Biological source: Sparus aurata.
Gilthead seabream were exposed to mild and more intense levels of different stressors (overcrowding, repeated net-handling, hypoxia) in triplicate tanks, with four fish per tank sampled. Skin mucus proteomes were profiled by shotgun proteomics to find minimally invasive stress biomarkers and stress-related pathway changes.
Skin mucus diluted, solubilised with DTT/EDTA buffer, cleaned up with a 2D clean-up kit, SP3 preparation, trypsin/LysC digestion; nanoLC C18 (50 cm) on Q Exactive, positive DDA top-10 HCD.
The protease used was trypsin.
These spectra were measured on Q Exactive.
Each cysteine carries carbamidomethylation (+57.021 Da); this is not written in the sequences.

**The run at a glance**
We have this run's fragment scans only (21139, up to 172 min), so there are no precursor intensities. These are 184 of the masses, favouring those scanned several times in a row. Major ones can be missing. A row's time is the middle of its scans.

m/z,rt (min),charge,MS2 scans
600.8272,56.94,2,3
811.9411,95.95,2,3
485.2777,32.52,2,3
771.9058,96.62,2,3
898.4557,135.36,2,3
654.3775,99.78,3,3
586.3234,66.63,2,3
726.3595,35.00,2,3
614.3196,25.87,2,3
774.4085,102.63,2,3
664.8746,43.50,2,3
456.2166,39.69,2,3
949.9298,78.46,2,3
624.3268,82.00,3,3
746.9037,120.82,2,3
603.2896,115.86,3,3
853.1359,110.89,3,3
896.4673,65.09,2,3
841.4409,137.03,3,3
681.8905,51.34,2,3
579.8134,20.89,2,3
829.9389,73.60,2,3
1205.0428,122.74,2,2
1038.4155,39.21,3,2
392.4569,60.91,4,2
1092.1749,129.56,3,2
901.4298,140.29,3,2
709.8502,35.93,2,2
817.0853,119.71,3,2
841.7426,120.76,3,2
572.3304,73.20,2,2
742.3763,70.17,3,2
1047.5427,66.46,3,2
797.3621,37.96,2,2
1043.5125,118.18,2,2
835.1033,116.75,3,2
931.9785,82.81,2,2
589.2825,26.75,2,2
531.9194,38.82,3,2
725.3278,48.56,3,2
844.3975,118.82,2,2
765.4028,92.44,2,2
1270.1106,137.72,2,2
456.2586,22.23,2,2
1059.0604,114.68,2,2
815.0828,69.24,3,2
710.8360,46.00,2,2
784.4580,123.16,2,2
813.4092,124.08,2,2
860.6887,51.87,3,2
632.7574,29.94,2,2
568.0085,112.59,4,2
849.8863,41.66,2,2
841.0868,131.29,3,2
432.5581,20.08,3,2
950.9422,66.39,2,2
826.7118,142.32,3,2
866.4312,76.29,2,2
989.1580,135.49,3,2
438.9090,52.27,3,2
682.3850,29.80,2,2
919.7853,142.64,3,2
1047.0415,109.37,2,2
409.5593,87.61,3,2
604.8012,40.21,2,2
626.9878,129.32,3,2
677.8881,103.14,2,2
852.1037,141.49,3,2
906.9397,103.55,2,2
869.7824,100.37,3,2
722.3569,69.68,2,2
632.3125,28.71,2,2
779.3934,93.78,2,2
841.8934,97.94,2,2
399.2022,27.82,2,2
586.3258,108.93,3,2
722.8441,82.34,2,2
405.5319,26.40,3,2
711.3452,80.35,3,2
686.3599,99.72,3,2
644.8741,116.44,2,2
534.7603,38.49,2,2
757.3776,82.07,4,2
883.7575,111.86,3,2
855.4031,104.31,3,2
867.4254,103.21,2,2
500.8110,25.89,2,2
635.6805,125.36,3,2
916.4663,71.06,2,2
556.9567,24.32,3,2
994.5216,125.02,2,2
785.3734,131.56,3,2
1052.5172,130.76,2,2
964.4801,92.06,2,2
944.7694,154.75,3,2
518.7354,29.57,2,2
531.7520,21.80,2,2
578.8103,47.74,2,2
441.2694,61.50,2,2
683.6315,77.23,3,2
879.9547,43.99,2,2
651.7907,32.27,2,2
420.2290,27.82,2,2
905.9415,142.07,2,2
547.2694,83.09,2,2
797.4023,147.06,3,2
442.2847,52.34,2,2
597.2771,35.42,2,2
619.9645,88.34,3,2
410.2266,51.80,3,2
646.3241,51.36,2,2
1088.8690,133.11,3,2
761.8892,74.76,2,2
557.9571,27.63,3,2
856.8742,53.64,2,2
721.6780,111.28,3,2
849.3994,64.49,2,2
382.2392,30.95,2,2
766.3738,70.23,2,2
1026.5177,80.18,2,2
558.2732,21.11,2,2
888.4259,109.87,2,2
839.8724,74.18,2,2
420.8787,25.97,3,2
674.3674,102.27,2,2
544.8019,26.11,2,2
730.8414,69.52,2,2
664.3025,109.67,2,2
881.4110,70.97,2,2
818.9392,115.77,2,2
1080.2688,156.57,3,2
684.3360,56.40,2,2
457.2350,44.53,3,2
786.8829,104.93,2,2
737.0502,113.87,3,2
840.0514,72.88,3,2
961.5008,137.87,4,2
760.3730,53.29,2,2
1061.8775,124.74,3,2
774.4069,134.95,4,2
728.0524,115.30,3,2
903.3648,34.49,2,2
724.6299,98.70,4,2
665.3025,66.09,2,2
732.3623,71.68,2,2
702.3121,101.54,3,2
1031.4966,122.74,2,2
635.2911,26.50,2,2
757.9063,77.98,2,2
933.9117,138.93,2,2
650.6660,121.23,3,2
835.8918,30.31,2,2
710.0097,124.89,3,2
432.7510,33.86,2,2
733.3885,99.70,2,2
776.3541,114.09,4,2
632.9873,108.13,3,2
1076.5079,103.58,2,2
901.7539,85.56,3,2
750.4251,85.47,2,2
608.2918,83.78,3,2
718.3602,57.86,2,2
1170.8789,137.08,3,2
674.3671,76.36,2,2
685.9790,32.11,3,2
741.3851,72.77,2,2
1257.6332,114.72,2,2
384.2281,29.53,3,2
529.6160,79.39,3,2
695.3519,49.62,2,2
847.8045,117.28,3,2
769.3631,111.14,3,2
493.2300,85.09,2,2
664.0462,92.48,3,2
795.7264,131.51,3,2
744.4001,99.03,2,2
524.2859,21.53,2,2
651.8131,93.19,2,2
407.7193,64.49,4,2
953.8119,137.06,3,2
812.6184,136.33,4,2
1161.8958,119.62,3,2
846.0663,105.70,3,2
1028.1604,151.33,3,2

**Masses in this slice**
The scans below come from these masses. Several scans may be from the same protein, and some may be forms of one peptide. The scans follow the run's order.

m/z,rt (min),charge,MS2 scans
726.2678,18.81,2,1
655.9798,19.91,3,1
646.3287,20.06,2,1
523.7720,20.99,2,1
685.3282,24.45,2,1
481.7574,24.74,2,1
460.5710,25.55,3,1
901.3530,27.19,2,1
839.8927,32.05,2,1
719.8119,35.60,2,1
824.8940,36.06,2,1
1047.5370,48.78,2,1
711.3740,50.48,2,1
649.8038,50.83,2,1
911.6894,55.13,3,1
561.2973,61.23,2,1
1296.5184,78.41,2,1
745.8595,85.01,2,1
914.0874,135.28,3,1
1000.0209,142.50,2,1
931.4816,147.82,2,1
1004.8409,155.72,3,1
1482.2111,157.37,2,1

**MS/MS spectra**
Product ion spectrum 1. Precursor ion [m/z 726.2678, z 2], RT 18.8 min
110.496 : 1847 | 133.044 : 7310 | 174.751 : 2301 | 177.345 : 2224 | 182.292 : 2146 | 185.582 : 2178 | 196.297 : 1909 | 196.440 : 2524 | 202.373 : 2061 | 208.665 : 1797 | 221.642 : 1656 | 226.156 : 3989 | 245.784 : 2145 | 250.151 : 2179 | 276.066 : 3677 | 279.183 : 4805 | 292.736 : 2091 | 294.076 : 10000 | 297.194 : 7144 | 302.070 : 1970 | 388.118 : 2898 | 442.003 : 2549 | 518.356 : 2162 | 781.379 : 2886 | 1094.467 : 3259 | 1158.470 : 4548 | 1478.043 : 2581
Labelled peaks: y2 +CD = 294.08 | b2 +KP = 226.16 | b3 +A = 297.19 | b7 = 781.38 | b10 +M[+15.9949]DD = 1158.47 | y2-H2O = 276.07 | b3-H2O = 279.18 | b10-CH4SO = 1094.47 | imm C(cam) = 133.04
Possible peptides:
#1 KPAPEEEM[+15.9949]DDCD - 75%
#2 something else - 25%

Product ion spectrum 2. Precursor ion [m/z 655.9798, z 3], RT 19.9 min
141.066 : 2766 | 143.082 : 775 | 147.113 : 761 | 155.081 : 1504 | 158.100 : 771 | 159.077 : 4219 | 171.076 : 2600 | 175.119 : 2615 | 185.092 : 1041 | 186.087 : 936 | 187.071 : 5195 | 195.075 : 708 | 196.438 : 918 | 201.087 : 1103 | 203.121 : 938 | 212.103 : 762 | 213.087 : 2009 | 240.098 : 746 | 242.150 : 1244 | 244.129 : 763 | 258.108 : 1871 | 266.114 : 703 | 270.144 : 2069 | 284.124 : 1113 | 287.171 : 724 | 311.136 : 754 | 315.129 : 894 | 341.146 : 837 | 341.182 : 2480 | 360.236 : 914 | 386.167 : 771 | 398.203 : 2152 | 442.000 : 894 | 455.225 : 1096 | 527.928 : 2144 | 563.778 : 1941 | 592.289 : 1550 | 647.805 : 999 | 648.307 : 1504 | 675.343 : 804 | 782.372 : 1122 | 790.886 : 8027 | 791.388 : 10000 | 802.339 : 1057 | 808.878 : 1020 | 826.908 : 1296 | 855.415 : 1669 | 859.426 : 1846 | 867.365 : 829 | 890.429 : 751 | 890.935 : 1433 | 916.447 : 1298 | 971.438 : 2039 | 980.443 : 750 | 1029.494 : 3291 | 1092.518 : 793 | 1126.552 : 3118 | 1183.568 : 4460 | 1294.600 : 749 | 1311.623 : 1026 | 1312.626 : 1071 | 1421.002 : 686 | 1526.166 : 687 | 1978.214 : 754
Labelled peaks: y1 +R = 175.12 | y3 +GK = 360.24 | y6 +GEE = 675.34 | y8 +PS = 859.43 | y9 +G = 916.45 | y10 +P[+15.9949] = 1029.49 | y11 +P = 1126.55 | y11++ = 563.78 | y12 +G = 1183.57 | y12++ = 592.29 | y13 +Q = 1311.62 | y16++ +P[+15.9949]GV = 790.89 | y19++ +AGA = 890.43 | b2 +GE = 187.07 | b3 +A = 258.11 | b4 +G = 315.13 | b5 +A = 386.17 | y13-NH3 = 1294.60 | y13-NH3++ = 647.81 | y16-NH3++ = 782.37 | b3-H2O = 240.10 | a2 = 159.08 | int P[+15.9949]G-CO = 143.08 | int GP = 155.08 | int P[+15.9949]G = 171.08 | int AP[+15.9949] = 185.09 | int QG = 186.09 | int EA = 201.09 | int P[+15.9949]GV = 270.14 | int AP[+15.9949]GV = 341.18 | int P[+15.9949]GVQ = 398.20 | int P[+15.9949]GVQG = 455.23 | y13-NH3++ iso1 = 648.31 | y16++ iso1 = 791.39 | y19++ iso1 = 890.94 | y13 iso1 = 1312.63
Possible peptides:
#1 GEAGAP[+15.9949]GVQGPP[+15.9949]GPSGEEGKR - 70%
#2 something else - 30%

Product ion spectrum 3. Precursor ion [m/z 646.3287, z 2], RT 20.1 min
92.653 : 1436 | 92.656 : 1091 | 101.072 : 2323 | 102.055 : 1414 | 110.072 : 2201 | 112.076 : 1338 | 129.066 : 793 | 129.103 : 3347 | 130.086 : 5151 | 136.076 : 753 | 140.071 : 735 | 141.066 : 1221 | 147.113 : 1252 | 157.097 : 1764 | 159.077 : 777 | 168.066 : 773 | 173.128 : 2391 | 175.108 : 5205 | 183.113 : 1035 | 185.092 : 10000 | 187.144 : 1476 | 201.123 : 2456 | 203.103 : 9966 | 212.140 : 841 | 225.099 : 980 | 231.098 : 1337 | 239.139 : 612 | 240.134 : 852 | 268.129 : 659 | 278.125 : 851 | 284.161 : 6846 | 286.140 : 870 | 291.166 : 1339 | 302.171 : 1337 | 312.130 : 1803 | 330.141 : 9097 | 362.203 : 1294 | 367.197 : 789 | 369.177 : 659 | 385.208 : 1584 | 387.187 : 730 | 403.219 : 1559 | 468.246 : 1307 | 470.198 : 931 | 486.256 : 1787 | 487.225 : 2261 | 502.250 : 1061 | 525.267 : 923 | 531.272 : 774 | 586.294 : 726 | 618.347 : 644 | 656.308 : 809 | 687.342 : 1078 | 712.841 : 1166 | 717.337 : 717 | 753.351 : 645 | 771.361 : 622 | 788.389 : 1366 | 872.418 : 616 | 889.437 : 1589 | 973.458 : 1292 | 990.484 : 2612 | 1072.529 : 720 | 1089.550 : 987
Labelled peaks: y3 +HSS = 330.14 | y4 +R[+0.9840] = 487.23 | y5 +V = 586.29 | y6 +T = 687.34 | y7 +T = 788.39 | y8 +T = 889.44 | y9 +T = 990.48 | y10 +V = 1089.55 | b2 +TT = 203.10 | b3 +V = 302.17 | b4 +T = 403.22 | y3-H2O = 312.13 | y4-NH3 = 470.20 | y7-NH3 = 771.36 | y8-NH3 = 872.42 | y9-NH3 = 973.46 | y10-NH3 = 1072.53 | b2-H2O = 185.09 | b3-H2O = 284.16 | b4-H2O = 385.21 | b5-H2O = 486.26 | a2 = 175.11 | int TV-CO = 173.13 | int TV-H2O = 183.11 | int TV = 201.12 | int HS = 225.10 | imm H = 110.07
Possible peptides:
#1 TTVTTTTVR[+0.9840]HSS - 90%

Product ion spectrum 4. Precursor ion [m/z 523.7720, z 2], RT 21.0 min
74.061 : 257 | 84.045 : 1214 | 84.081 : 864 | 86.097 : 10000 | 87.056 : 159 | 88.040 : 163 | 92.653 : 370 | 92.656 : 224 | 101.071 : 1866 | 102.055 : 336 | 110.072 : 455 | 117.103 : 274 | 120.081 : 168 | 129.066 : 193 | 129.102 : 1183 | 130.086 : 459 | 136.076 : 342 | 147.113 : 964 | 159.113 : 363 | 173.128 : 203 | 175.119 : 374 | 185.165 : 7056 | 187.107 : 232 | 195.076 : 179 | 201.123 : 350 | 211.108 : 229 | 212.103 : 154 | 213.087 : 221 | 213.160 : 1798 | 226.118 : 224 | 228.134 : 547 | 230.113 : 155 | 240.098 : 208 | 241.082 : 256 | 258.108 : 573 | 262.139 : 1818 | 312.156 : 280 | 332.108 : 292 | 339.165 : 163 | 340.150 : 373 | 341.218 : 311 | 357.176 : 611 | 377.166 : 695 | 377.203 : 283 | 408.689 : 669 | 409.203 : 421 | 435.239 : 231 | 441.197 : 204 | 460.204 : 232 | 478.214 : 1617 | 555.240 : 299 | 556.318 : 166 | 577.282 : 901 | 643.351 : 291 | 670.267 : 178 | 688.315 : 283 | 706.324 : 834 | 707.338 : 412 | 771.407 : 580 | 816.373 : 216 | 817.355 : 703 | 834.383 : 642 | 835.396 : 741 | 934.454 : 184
Labelled peaks: y1 +K = 147.11 | y2 +D = 262.14 | y3 +D = 377.17 | y4 +T = 478.21 | y5 +V = 577.28 | y6 +E = 706.32 | y7 +Q = 834.38 | b2 +IV = 213.16 | b3 +Q = 341.22 | y1-H2O = 129.10 | y1-NH3 = 130.09 | y4-H2O = 460.20 | y6-H2O = 688.32 | y7-H2O = 816.37 | y7-NH3 = 817.36 | y7-H2O++ = 408.69 | a2 = 185.17 | int VT-CO = 173.13 | int VT = 201.12 | int VQ = 228.13 | int QE-CO = 230.11 | int QE-H2O = 240.10 | int QE = 258.11 | int TDD = 332.11 | int VQE-H2O = 339.17 | int VQE = 357.18 | imm T = 74.06 | imm E-H2O = 84.05 | imm K-NH3 = 84.08 | imm L/I = 86.10 | imm D = 88.04 | imm Q = 101.07 | imm E = 102.06
Possible peptides:
#1 IVQEVTDDK - 99%

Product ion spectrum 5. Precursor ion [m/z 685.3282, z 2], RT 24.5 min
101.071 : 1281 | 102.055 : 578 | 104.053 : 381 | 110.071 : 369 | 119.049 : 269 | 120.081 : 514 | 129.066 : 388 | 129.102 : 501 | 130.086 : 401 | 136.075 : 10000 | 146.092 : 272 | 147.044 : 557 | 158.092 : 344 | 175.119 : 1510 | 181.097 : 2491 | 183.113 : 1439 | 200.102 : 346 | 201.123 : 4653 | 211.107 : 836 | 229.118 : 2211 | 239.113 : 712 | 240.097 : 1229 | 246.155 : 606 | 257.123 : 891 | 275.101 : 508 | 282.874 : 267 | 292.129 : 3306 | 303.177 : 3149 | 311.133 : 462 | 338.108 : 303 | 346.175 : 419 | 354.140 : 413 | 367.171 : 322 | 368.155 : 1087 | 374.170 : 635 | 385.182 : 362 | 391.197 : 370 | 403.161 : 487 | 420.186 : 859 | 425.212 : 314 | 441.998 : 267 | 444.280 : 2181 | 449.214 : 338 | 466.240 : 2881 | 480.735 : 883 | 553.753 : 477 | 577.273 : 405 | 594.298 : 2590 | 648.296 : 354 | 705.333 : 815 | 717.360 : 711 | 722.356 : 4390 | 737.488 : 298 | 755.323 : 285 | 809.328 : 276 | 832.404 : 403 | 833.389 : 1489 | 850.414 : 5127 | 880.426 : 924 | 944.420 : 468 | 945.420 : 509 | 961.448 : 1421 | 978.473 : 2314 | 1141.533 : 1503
Labelled peaks: y1 +R = 175.12 | y2 +A = 246.16 | y3 +G = 303.18 | y4 +Y = 466.24 | y5 +Q = 594.30 | y6 +Q = 722.36 | y7 +Q = 850.41 | y8 +Q = 978.47 | y9 +Y = 1141.53 | b2 +EV = 229.12 | b5 +YQQ = 648.30 | y1-NH3 = 158.09 | y4-NH3 = 449.21 | y5-NH3 = 577.27 | y6-NH3 = 705.33 | y7-NH3 = 833.39 | y8-NH3 = 961.45 | b2-H2O = 211.11 | b3-H2O = 374.17 | a1 = 102.06 | a2 = 201.12 | int GA = 129.07 | int QQ = 257.12 | int YQ = 292.13 | int QQQ = 385.18 | int VYQ = 391.20 | int YQQ = 420.19 | imm Q = 101.07 | imm Y = 136.08
Possible peptides:
#1 EVYQQQQYGAR - 99%

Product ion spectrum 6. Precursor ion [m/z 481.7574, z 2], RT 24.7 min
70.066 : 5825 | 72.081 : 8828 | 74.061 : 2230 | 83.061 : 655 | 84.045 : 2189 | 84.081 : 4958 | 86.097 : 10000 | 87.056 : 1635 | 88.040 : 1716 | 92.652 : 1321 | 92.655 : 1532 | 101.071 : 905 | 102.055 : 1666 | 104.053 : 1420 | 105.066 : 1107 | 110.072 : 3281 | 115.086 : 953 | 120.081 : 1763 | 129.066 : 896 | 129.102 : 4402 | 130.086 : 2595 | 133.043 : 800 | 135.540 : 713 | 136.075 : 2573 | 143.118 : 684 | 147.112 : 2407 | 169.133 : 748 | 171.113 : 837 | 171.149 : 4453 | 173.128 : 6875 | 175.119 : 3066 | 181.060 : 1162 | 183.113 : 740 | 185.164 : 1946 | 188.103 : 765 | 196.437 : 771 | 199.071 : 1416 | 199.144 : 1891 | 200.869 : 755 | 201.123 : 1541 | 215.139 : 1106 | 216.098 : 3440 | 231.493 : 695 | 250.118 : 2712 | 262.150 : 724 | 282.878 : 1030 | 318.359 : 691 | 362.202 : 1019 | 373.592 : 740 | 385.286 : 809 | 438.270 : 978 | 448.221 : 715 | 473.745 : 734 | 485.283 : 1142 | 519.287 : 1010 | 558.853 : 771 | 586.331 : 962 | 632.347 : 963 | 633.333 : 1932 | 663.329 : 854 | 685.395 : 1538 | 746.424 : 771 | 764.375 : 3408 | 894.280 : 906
Labelled peaks: y1 +R = 175.12 | y2 +S = 262.15 | y5 +SGI = 519.29 | y6 +N = 633.33 | y7 +M = 764.38 | b2 +VV = 199.14 | a2 = 171.15 | imm V = 72.08 | imm L/I = 86.10 | imm N = 87.06 | imm M = 104.05
Possible peptides:
#1 VVMNSGISR - 95%

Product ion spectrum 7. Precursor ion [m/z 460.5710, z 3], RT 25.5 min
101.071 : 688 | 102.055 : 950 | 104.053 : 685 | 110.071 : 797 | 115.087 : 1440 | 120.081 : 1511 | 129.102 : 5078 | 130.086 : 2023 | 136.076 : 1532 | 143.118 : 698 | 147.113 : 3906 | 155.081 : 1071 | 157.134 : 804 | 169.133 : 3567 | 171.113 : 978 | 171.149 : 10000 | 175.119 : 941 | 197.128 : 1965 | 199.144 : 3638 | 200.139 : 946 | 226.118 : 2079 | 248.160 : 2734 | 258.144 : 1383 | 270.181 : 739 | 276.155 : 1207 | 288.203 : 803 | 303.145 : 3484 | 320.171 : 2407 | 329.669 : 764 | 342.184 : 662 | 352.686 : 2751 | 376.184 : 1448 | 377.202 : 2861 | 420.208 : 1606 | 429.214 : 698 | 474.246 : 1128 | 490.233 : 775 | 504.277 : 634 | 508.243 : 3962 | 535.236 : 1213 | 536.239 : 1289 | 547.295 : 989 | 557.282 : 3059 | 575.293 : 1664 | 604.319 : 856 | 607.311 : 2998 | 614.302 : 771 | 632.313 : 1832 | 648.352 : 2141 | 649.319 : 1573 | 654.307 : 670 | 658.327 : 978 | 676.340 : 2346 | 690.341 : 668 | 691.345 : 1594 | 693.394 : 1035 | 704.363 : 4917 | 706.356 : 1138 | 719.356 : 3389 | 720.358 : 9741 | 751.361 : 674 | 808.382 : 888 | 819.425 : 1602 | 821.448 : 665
Labelled peaks: y1 +K = 147.11 | y2 +E = 276.16 | y3 +T = 377.20 | y4 +M = 508.24 | y5 +V = 607.31 | y6 +P = 704.36 | y6++ = 352.69 | b2 +YR = 320.17 | b4 +PG = 474.25 | b5 +T = 575.29 | b6 +T = 676.34 | y1-H2O = 129.10 | y1-NH3 = 130.09 | y2-H2O = 258.14 | y4-H2O = 490.23 | b2-NH3 = 303.15 | b5-H2O = 557.28 | b6-H2O = 658.33 | b6-H2O++ = 329.67 | a5 = 547.30 | int TPVM = 429.21 | imm E = 102.06 | imm M = 104.05 | imm Y = 136.08
Possible peptides:
#1 YRPGTTPVMTEK - 99%
Probably co-isolated: VVALDGDTK (2+), giving b2 = 199.14 | y2 = 248.16 | b3 = 270.18 | y4 = 420.21 | y5 = 535.24 | y7 = 719.36

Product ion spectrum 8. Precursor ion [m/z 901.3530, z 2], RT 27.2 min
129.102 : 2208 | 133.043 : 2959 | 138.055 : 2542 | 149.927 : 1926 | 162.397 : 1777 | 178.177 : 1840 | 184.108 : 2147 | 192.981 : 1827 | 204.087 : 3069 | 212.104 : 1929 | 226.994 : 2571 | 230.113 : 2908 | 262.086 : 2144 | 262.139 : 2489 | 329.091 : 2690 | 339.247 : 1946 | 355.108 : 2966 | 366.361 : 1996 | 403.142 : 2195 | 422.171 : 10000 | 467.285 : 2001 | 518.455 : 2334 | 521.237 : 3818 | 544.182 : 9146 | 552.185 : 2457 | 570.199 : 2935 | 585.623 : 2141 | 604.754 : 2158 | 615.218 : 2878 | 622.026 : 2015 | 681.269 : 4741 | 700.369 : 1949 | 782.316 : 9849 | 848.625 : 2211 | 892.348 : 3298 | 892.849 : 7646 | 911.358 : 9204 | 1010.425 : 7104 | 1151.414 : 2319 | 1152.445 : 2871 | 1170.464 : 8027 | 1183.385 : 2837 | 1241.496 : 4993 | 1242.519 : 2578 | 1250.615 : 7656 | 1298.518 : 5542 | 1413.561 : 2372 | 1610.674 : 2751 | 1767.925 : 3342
Labelled peaks: y2 +DK = 262.14 | y3 +C = 422.17 | y4 +V = 521.24 | y5 +C = 681.27 | y6 +T = 782.32 | y7 +E = 911.36 | y8 +V = 1010.43 | y9 +C = 1170.46 | y10 +A = 1241.50 | y11 +G = 1298.52 | b2 +QT = 230.11 | y1-H2O = 129.10 | y9-H2O = 1152.45 | b2-H2O = 212.10 | b5-NH3 = 544.18 | b6-NH3 = 615.22 | precursor-H2O++ = 892.35 | int TC = 262.09 | int CNGA = 403.14 | imm C(cam) = 133.04
Possible peptides:
#1 QTCNGACVETCVCDK - 99%

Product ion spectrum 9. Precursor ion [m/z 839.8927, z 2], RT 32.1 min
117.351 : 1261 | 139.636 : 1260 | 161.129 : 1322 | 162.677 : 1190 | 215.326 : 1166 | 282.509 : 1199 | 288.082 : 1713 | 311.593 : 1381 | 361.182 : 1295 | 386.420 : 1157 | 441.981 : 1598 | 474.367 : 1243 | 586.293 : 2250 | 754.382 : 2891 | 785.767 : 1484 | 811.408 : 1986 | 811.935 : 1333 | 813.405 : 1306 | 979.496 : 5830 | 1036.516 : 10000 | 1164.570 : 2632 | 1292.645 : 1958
Labelled peaks: y3 +GER = 361.18 | y6 +GPA = 586.29 | y8 +PA = 754.38 | y9 +G = 811.41 | y11 +PA = 979.50 | y12 +G = 1036.52 | y13 +Q = 1164.57 | y15 +GA = 1292.65 | b3 +DGD = 288.08
Possible peptides:
#1 DGDVGAQGPAGPAGPAGER - 99%

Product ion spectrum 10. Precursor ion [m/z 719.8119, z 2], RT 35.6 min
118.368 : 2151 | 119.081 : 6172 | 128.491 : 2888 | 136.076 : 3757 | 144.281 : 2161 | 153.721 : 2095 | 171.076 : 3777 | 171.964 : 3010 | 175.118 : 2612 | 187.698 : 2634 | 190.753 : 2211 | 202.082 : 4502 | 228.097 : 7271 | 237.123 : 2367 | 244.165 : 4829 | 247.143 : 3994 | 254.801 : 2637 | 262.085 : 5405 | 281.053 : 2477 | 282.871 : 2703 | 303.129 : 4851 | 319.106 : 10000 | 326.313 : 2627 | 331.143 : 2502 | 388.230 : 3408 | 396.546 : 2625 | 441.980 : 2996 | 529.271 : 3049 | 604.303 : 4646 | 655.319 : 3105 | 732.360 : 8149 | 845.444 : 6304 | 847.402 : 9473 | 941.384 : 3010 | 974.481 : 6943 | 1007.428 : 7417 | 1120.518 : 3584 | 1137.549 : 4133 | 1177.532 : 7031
Labelled peaks: y2 +PK = 244.17 | y5 +NGN = 529.27 | y8 +GNF = 847.40 | y9 +C = 1007.43 | y10 +L = 1120.52 | y11 +G = 1177.53 | b2 +TC = 262.09 | b3 +G = 319.11 | int CGL = 331.14
Possible peptides:
#1 TCGLCGNFNGNPK - 99%

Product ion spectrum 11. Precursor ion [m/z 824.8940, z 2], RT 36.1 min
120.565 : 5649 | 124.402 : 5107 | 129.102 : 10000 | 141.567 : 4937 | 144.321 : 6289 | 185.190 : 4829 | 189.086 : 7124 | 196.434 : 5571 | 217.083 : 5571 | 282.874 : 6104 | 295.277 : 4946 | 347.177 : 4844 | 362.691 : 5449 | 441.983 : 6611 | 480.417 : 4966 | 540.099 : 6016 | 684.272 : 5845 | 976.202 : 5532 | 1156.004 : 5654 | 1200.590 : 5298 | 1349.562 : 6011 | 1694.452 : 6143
Labelled peaks: -
Possible peptides: unassigned

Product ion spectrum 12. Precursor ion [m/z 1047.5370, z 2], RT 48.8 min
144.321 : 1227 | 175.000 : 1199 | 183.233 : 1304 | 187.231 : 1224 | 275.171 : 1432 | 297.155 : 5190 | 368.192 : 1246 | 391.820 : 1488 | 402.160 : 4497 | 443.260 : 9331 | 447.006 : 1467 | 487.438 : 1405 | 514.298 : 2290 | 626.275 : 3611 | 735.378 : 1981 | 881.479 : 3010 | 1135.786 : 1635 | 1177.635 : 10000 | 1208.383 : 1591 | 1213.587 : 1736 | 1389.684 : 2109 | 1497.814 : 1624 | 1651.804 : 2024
Labelled peaks: y2 +QK = 275.17 | y4 +PA = 443.26 | y5 +A = 514.30 | y9 = 881.48 | y13 = 1177.64 | b6 = 626.28 | b12 = 1213.59 | b17 = 1651.80 | int PAQ = 297.16 | int APAQ = 368.19 | int TGQD = 402.16
Possible peptides:
#1 [-17.0265]-QITGQDYKPGAAPAQAAPAQK - 90%

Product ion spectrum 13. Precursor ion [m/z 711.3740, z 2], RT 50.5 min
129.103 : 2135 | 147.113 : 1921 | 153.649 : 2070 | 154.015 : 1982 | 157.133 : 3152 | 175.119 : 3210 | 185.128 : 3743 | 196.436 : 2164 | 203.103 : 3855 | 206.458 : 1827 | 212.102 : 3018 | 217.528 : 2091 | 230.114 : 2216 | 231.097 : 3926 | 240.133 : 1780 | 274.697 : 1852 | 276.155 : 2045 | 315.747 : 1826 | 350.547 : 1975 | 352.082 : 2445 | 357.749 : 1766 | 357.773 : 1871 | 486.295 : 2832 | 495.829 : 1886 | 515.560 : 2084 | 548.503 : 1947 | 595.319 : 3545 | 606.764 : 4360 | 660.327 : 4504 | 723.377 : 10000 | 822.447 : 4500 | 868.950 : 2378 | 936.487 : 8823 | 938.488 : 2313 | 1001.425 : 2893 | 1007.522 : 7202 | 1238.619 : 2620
Labelled peaks: y1 +R = 175.12 | y5 = 595.32 | y6 +Q = 723.38 | y7 +V = 822.45 | y8 +N = 936.49 | y9 +A = 1007.52 | b2 +AL = 185.13 | a2 = 157.13
Possible peptides:
#1 ALTEANVQYASVR - 99%

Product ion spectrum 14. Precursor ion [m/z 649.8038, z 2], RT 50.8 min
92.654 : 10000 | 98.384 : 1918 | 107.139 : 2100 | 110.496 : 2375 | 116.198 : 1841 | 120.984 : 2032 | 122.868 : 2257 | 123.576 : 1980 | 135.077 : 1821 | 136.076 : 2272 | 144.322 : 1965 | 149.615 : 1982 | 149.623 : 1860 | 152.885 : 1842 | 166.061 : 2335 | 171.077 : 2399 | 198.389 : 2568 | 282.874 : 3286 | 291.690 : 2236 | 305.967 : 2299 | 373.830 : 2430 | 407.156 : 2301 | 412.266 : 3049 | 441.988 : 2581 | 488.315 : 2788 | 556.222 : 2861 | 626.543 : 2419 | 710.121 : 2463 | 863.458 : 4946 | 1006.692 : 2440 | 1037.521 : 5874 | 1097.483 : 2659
Labelled peaks: y4 = 488.32 | y7 +PDY = 863.46 | y9 +SS = 1037.52 | imm Y = 136.08
Possible peptides:
#1 CTSSPDYLISR - 90%

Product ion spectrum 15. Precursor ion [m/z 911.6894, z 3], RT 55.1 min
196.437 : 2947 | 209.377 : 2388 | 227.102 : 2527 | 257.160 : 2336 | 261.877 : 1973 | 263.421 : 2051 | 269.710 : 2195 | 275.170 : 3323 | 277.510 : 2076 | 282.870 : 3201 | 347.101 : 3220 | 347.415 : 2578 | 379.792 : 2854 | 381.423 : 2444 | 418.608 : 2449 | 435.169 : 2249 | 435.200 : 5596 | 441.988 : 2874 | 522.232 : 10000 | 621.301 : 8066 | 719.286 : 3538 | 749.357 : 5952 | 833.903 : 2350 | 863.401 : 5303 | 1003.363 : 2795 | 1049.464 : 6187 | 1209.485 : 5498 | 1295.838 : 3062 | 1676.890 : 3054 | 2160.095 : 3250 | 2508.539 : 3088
Labelled peaks: y2 +QK = 275.17 | y3 +C = 435.20 | y4 +S = 522.23 | y5 +V = 621.30 | y7 +GA = 749.36 | y8 +N = 863.40 | y10 +GE = 1049.46 | y11 +C = 1209.49 | b6 = 719.29 | y2-H2O = 257.16 | int PE = 227.10 | int CGE = 347.10
Possible peptides:
#1 FDPETECQEECVCGENGAVSCQK - 90%

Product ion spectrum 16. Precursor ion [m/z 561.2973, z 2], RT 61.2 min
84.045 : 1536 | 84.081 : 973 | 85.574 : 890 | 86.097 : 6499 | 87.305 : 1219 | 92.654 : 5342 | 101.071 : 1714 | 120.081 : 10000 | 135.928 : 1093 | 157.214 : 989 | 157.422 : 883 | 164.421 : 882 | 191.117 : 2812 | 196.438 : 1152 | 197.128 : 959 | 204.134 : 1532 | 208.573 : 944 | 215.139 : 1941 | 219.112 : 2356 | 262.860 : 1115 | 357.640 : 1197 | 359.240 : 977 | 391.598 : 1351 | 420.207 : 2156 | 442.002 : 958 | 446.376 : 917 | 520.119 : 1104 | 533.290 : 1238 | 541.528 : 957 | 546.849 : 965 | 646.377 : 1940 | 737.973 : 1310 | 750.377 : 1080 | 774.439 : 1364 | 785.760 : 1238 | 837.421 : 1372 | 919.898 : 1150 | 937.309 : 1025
Labelled peaks: y2 +GK = 204.13 | y4 +SE = 420.21 | y5 +L = 533.29 | y6 +L = 646.38 | y7 +Q = 774.44 | b2 +FA = 219.11 | a2 = 191.12 | imm E-H2O = 84.05 | imm K-NH3 = 84.08 | imm L/I = 86.10 | imm Q = 101.07 | imm F = 120.08
Possible peptides:
#1 FAEQLLSEGK - 99%

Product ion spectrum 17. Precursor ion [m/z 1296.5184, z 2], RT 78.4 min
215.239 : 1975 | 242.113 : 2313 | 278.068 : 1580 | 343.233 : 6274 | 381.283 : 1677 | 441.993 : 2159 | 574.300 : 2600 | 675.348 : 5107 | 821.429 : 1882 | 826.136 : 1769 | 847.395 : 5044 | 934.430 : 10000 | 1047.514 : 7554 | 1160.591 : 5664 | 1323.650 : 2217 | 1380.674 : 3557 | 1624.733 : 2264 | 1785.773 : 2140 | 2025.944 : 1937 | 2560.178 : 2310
Labelled peaks: y3 +PVK = 343.23 | y5 +CA = 574.30 | y6 +T = 675.35 | y8 +GD = 847.40 | y9 +S = 934.43 | y10 +L = 1047.51 | y11 +L = 1160.59 | y12 +Y = 1323.65 | y13 +G = 1380.67 | y15 +DE = 1624.73
Possible peptides:
#1 ACTEGCECDEGYLLSGDTCAPVK - 90%

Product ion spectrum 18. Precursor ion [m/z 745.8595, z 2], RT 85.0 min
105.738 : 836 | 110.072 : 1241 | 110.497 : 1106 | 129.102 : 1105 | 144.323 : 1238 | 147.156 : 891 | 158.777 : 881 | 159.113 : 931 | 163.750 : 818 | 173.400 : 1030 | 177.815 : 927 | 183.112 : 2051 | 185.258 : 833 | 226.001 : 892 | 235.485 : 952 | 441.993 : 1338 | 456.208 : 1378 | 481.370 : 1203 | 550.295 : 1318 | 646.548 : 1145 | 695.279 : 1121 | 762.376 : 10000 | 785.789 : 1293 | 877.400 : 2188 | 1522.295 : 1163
Labelled peaks: y4 = 550.30 | y6 +PD = 762.38 | y7 +D = 877.40 | b2-H2O = 183.11
Possible peptides:
#1 LSADNLDPDFVER - 90%

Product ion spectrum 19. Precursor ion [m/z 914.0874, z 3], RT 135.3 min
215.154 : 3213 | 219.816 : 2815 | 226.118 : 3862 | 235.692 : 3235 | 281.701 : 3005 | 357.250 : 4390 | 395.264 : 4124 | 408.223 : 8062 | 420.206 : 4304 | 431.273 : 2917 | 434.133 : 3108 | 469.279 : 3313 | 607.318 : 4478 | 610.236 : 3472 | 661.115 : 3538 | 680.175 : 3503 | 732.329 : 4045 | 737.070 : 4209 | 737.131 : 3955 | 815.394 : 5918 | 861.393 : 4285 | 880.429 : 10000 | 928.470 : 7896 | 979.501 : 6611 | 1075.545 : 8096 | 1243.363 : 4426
Labelled peaks: y4 = 420.21 | y7 +FTF = 815.39 | y8 +L = 928.47 | y9 +F = 1075.55 | b2 +QP = 226.12 | b7 = 732.33
Possible peptides:
#1 QPFSQSGQYVNDDQAFLFTFSGEK - 90%

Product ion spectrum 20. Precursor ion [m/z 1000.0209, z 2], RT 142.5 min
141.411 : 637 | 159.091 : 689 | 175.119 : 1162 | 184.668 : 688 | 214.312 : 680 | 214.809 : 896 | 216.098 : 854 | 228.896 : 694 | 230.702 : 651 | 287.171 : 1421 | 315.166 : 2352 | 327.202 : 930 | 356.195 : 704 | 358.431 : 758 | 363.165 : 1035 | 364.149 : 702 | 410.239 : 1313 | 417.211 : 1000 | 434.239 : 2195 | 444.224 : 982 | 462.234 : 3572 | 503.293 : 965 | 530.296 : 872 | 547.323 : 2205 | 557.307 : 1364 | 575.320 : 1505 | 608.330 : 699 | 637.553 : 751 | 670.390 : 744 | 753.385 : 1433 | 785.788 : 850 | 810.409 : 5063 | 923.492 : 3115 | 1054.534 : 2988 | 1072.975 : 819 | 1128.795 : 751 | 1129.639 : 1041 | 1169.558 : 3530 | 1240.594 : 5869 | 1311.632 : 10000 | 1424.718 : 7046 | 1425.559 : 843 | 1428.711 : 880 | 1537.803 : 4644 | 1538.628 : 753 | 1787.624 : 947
Labelled peaks: y1 +R = 175.12 | y5 = 503.29 | y7 +SY = 753.39 | y8 +G = 810.41 | y9 +L = 923.49 | y10 +M = 1054.53 | y11 +D = 1169.56 | y12 +A = 1240.59 | y13 +A = 1311.63 | y14 +I = 1424.72 | y15 +I = 1537.80 | b4 = 363.17 | b5 +V = 462.23 | b6 +I = 575.32 | b5-H2O = 444.22 | b6-H2O = 557.31 | b7-H2O = 670.39 | a5 = 434.24 | a6 = 547.32 | int TGG = 216.10 | int TGGV = 315.17 | int GGVI = 327.20
Possible peptides:
#1 FTGGVIIAADMLGSYGSLAR - 99%

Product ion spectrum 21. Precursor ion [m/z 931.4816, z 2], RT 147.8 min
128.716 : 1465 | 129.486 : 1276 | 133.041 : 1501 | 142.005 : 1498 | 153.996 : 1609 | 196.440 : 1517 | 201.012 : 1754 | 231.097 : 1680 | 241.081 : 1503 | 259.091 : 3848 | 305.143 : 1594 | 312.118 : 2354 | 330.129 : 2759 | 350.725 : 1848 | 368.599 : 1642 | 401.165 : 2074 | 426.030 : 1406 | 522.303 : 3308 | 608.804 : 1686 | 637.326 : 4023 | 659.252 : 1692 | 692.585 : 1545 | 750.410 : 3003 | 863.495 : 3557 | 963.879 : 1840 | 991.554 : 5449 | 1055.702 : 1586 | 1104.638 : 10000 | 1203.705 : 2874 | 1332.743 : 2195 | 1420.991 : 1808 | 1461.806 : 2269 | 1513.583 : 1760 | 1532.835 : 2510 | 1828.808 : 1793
Labelled peaks: y4 = 522.30 | y5 +D = 637.33 | y6 +L = 750.41 | y7 +I = 863.50 | y8 +Q = 991.55 | y9 +L = 1104.64 | y10 +V = 1203.71 | y11 +E = 1332.74 | y12 +E = 1461.81 | y13 +A = 1532.84 | b2 +EE = 259.09 | b3 +A = 330.13 | b4 +A = 401.17 | b6 +EE = 659.25 | b2-H2O = 241.08 | b3-H2O = 312.12 | a2 = 231.10
Possible peptides:
#1 EEAAEEVLQILDLYAR - 99%

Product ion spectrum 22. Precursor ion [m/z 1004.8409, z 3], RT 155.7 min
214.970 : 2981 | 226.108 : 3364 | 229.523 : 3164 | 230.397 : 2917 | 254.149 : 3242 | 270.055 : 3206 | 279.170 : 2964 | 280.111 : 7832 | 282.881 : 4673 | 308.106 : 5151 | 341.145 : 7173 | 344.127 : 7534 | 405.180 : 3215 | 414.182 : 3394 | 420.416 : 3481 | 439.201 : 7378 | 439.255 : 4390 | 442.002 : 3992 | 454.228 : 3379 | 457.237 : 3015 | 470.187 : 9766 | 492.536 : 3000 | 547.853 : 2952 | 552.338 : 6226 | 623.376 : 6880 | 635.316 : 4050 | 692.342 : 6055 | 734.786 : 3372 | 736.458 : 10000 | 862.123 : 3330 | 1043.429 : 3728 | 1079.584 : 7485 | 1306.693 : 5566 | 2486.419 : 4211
Labelled peaks: y2 +FL = 279.17 | y3 +C = 439.20 | y5 +PV = 635.32 | y6 +G = 692.34 | b5 = 552.34 | b7 +IA = 736.46 | b10 +PMD = 1079.58 | b13 +VGA = 1306.69 | int GPV = 254.15 | int PDQ = 341.15 | int PMD = 344.13 | int GPVC = 414.18 | int PIID = 439.26 | int PDQE = 470.19 | int PIIDIA = 623.38
Possible peptides:
#1 LPIIDIAPMDVGAPDQEFGVEIGPVCFL - 85%
#2 something else - 15%

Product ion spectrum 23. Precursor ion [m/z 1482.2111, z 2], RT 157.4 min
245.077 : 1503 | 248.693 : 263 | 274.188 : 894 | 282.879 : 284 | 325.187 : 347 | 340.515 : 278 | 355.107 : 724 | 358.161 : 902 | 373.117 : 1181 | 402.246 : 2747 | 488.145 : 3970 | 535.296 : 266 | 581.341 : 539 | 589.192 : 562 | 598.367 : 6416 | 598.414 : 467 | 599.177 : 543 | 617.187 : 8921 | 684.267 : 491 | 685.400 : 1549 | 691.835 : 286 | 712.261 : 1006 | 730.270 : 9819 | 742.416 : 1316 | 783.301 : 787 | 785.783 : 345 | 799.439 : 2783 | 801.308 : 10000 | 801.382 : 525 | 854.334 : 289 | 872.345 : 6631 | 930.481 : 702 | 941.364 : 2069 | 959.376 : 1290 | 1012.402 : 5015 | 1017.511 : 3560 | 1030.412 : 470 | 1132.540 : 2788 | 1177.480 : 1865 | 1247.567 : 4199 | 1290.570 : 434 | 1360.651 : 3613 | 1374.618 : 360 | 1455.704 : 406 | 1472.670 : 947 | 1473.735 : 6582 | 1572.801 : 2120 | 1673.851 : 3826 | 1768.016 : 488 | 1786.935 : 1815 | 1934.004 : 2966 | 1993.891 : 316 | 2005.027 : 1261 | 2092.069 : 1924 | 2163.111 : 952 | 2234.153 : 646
Labelled peaks: y2 +VR = 274.19 | y3 +Q = 402.25 | y5 +PV = 598.37 | y6 +S = 685.40 | y7 +G = 742.42 | y8 +G = 799.44 | y9 +M = 930.48 | y10 +S = 1017.51 | y11 +D = 1132.54 | y12 +D = 1247.57 | y13 +L = 1360.65 | y14 +L = 1473.74 | y15 +V = 1572.80 | y16 +T = 1673.85 | y17 +L = 1786.94 | y18 +F = 1934.00 | y19 +A = 2005.03 | y20 +S = 2092.07 | y21 +A = 2163.11 | y22 +A = 2234.15 | b3 +CTQ[-17.0265] = 373.12 | b4 +D = 488.15 | b5 +E = 617.19 | b6 +L = 730.27 | b7 +A = 801.31 | b8 +A = 872.35 | b9 +S = 959.38 | b10 +A = 1030.41 | b11 +F = 1177.48 | b12 +L = 1290.57 | y5-NH3 = 581.34 | b3-H2O = 355.11 | b5-H2O = 599.18 | b6-H2O = 712.26 | b7-H2O = 783.30 | b8-H2O = 854.33 | b9-H2O = 941.36 | b10-H2O = 1012.40 | b14-H2O = 1472.67 | a5 = 589.19 | int DE = 245.08 | int PVQ = 325.19 | int DEL = 358.16
Possible peptides:
#1 CTQ[-17.0265]DELAASAFLTVLLDDSMGGSPVQVR - 75%
#2 something else - 25%

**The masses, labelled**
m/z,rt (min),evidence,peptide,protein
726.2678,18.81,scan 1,KPAPEEEM[+15.9949]DDCD (uncertain),"EEF1G, if the peptide is right"
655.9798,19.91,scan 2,GEAGAP[+15.9949]GVQGPP[+15.9949]GPSGEEGKR (uncertain),"col1a1a, if the peptide is right"
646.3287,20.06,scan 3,TTVTTTTVR[+0.9840]HSS,krt94 (or a close relative)
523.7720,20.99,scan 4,IVQEVTDDK,HDDC3
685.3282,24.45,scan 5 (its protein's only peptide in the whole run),EVYQQQQYGAR,HNRNPAB (rests on one peptide)
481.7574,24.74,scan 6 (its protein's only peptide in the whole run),VVMNSGISR,NTR domain-containing protein (A0A671YE32) (rests on one peptide)
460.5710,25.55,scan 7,YRPGTTPVMTEK,Proteasome subunit beta (A0A671XE49)
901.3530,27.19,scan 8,QTCNGACVETCVCDK,FCGBP
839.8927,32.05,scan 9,DGDVGAQGPAGPAGPAGER,col1a1a
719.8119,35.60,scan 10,TCGLCGNFNGNPK,FCGBP
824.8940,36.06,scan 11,unknown,-
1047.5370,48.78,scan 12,[-17.0265]-QITGQDYKPGAAPAQAAPAQK,EPRS1
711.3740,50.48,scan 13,ALTEANVQYASVR,PTPN23
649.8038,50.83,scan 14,CTSSPDYLISR,HIP1R
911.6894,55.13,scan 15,FDPETECQEECVCGENGAVSCQK,FCGBP
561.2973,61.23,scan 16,FAEQLLSEGK,EPRS1
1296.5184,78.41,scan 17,ACTEGCECDEGYLLSGDTCAPVK,FCGBP
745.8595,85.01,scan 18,LSADNLDPDFVER,SNX4
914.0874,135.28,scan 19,QPFSQSGQYVNDDQAFLFTFSGEK,Interferon-induced protein 44-like (A0A671V4W5)
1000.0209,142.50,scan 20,FTGGVIIAADMLGSYGSLAR,Proteasome subunit beta type-4 (A0A024CHG3)
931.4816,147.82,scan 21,EEAAEEVLQILDLYAR,EPRS1
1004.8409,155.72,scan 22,LPIIDIAPMDVGAPDQEFGVEIGPVCFL,-
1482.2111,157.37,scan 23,CTQ[-17.0265]DELAASAFLTVLLDDSMGGSPVQVR (uncertain),"scinlb, if the peptide is right"

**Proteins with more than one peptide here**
- Scans 8, 10, 15 and 17: 4 peptides of Fc gamma binding protein (FCGBP, A0A671TVG4). These scans cover residues 562-574, 1912-1926, 2304-2326 and 2343-2365 of its 2948 residues.
- Scans 12, 16 and 21: 3 peptides of Bifunctional glutamate/proline--tRNA ligase (EPRS1, A0A671YUF6). These scans cover residues 277-286, 949-969 and 1343-1358 of its 1675 residues.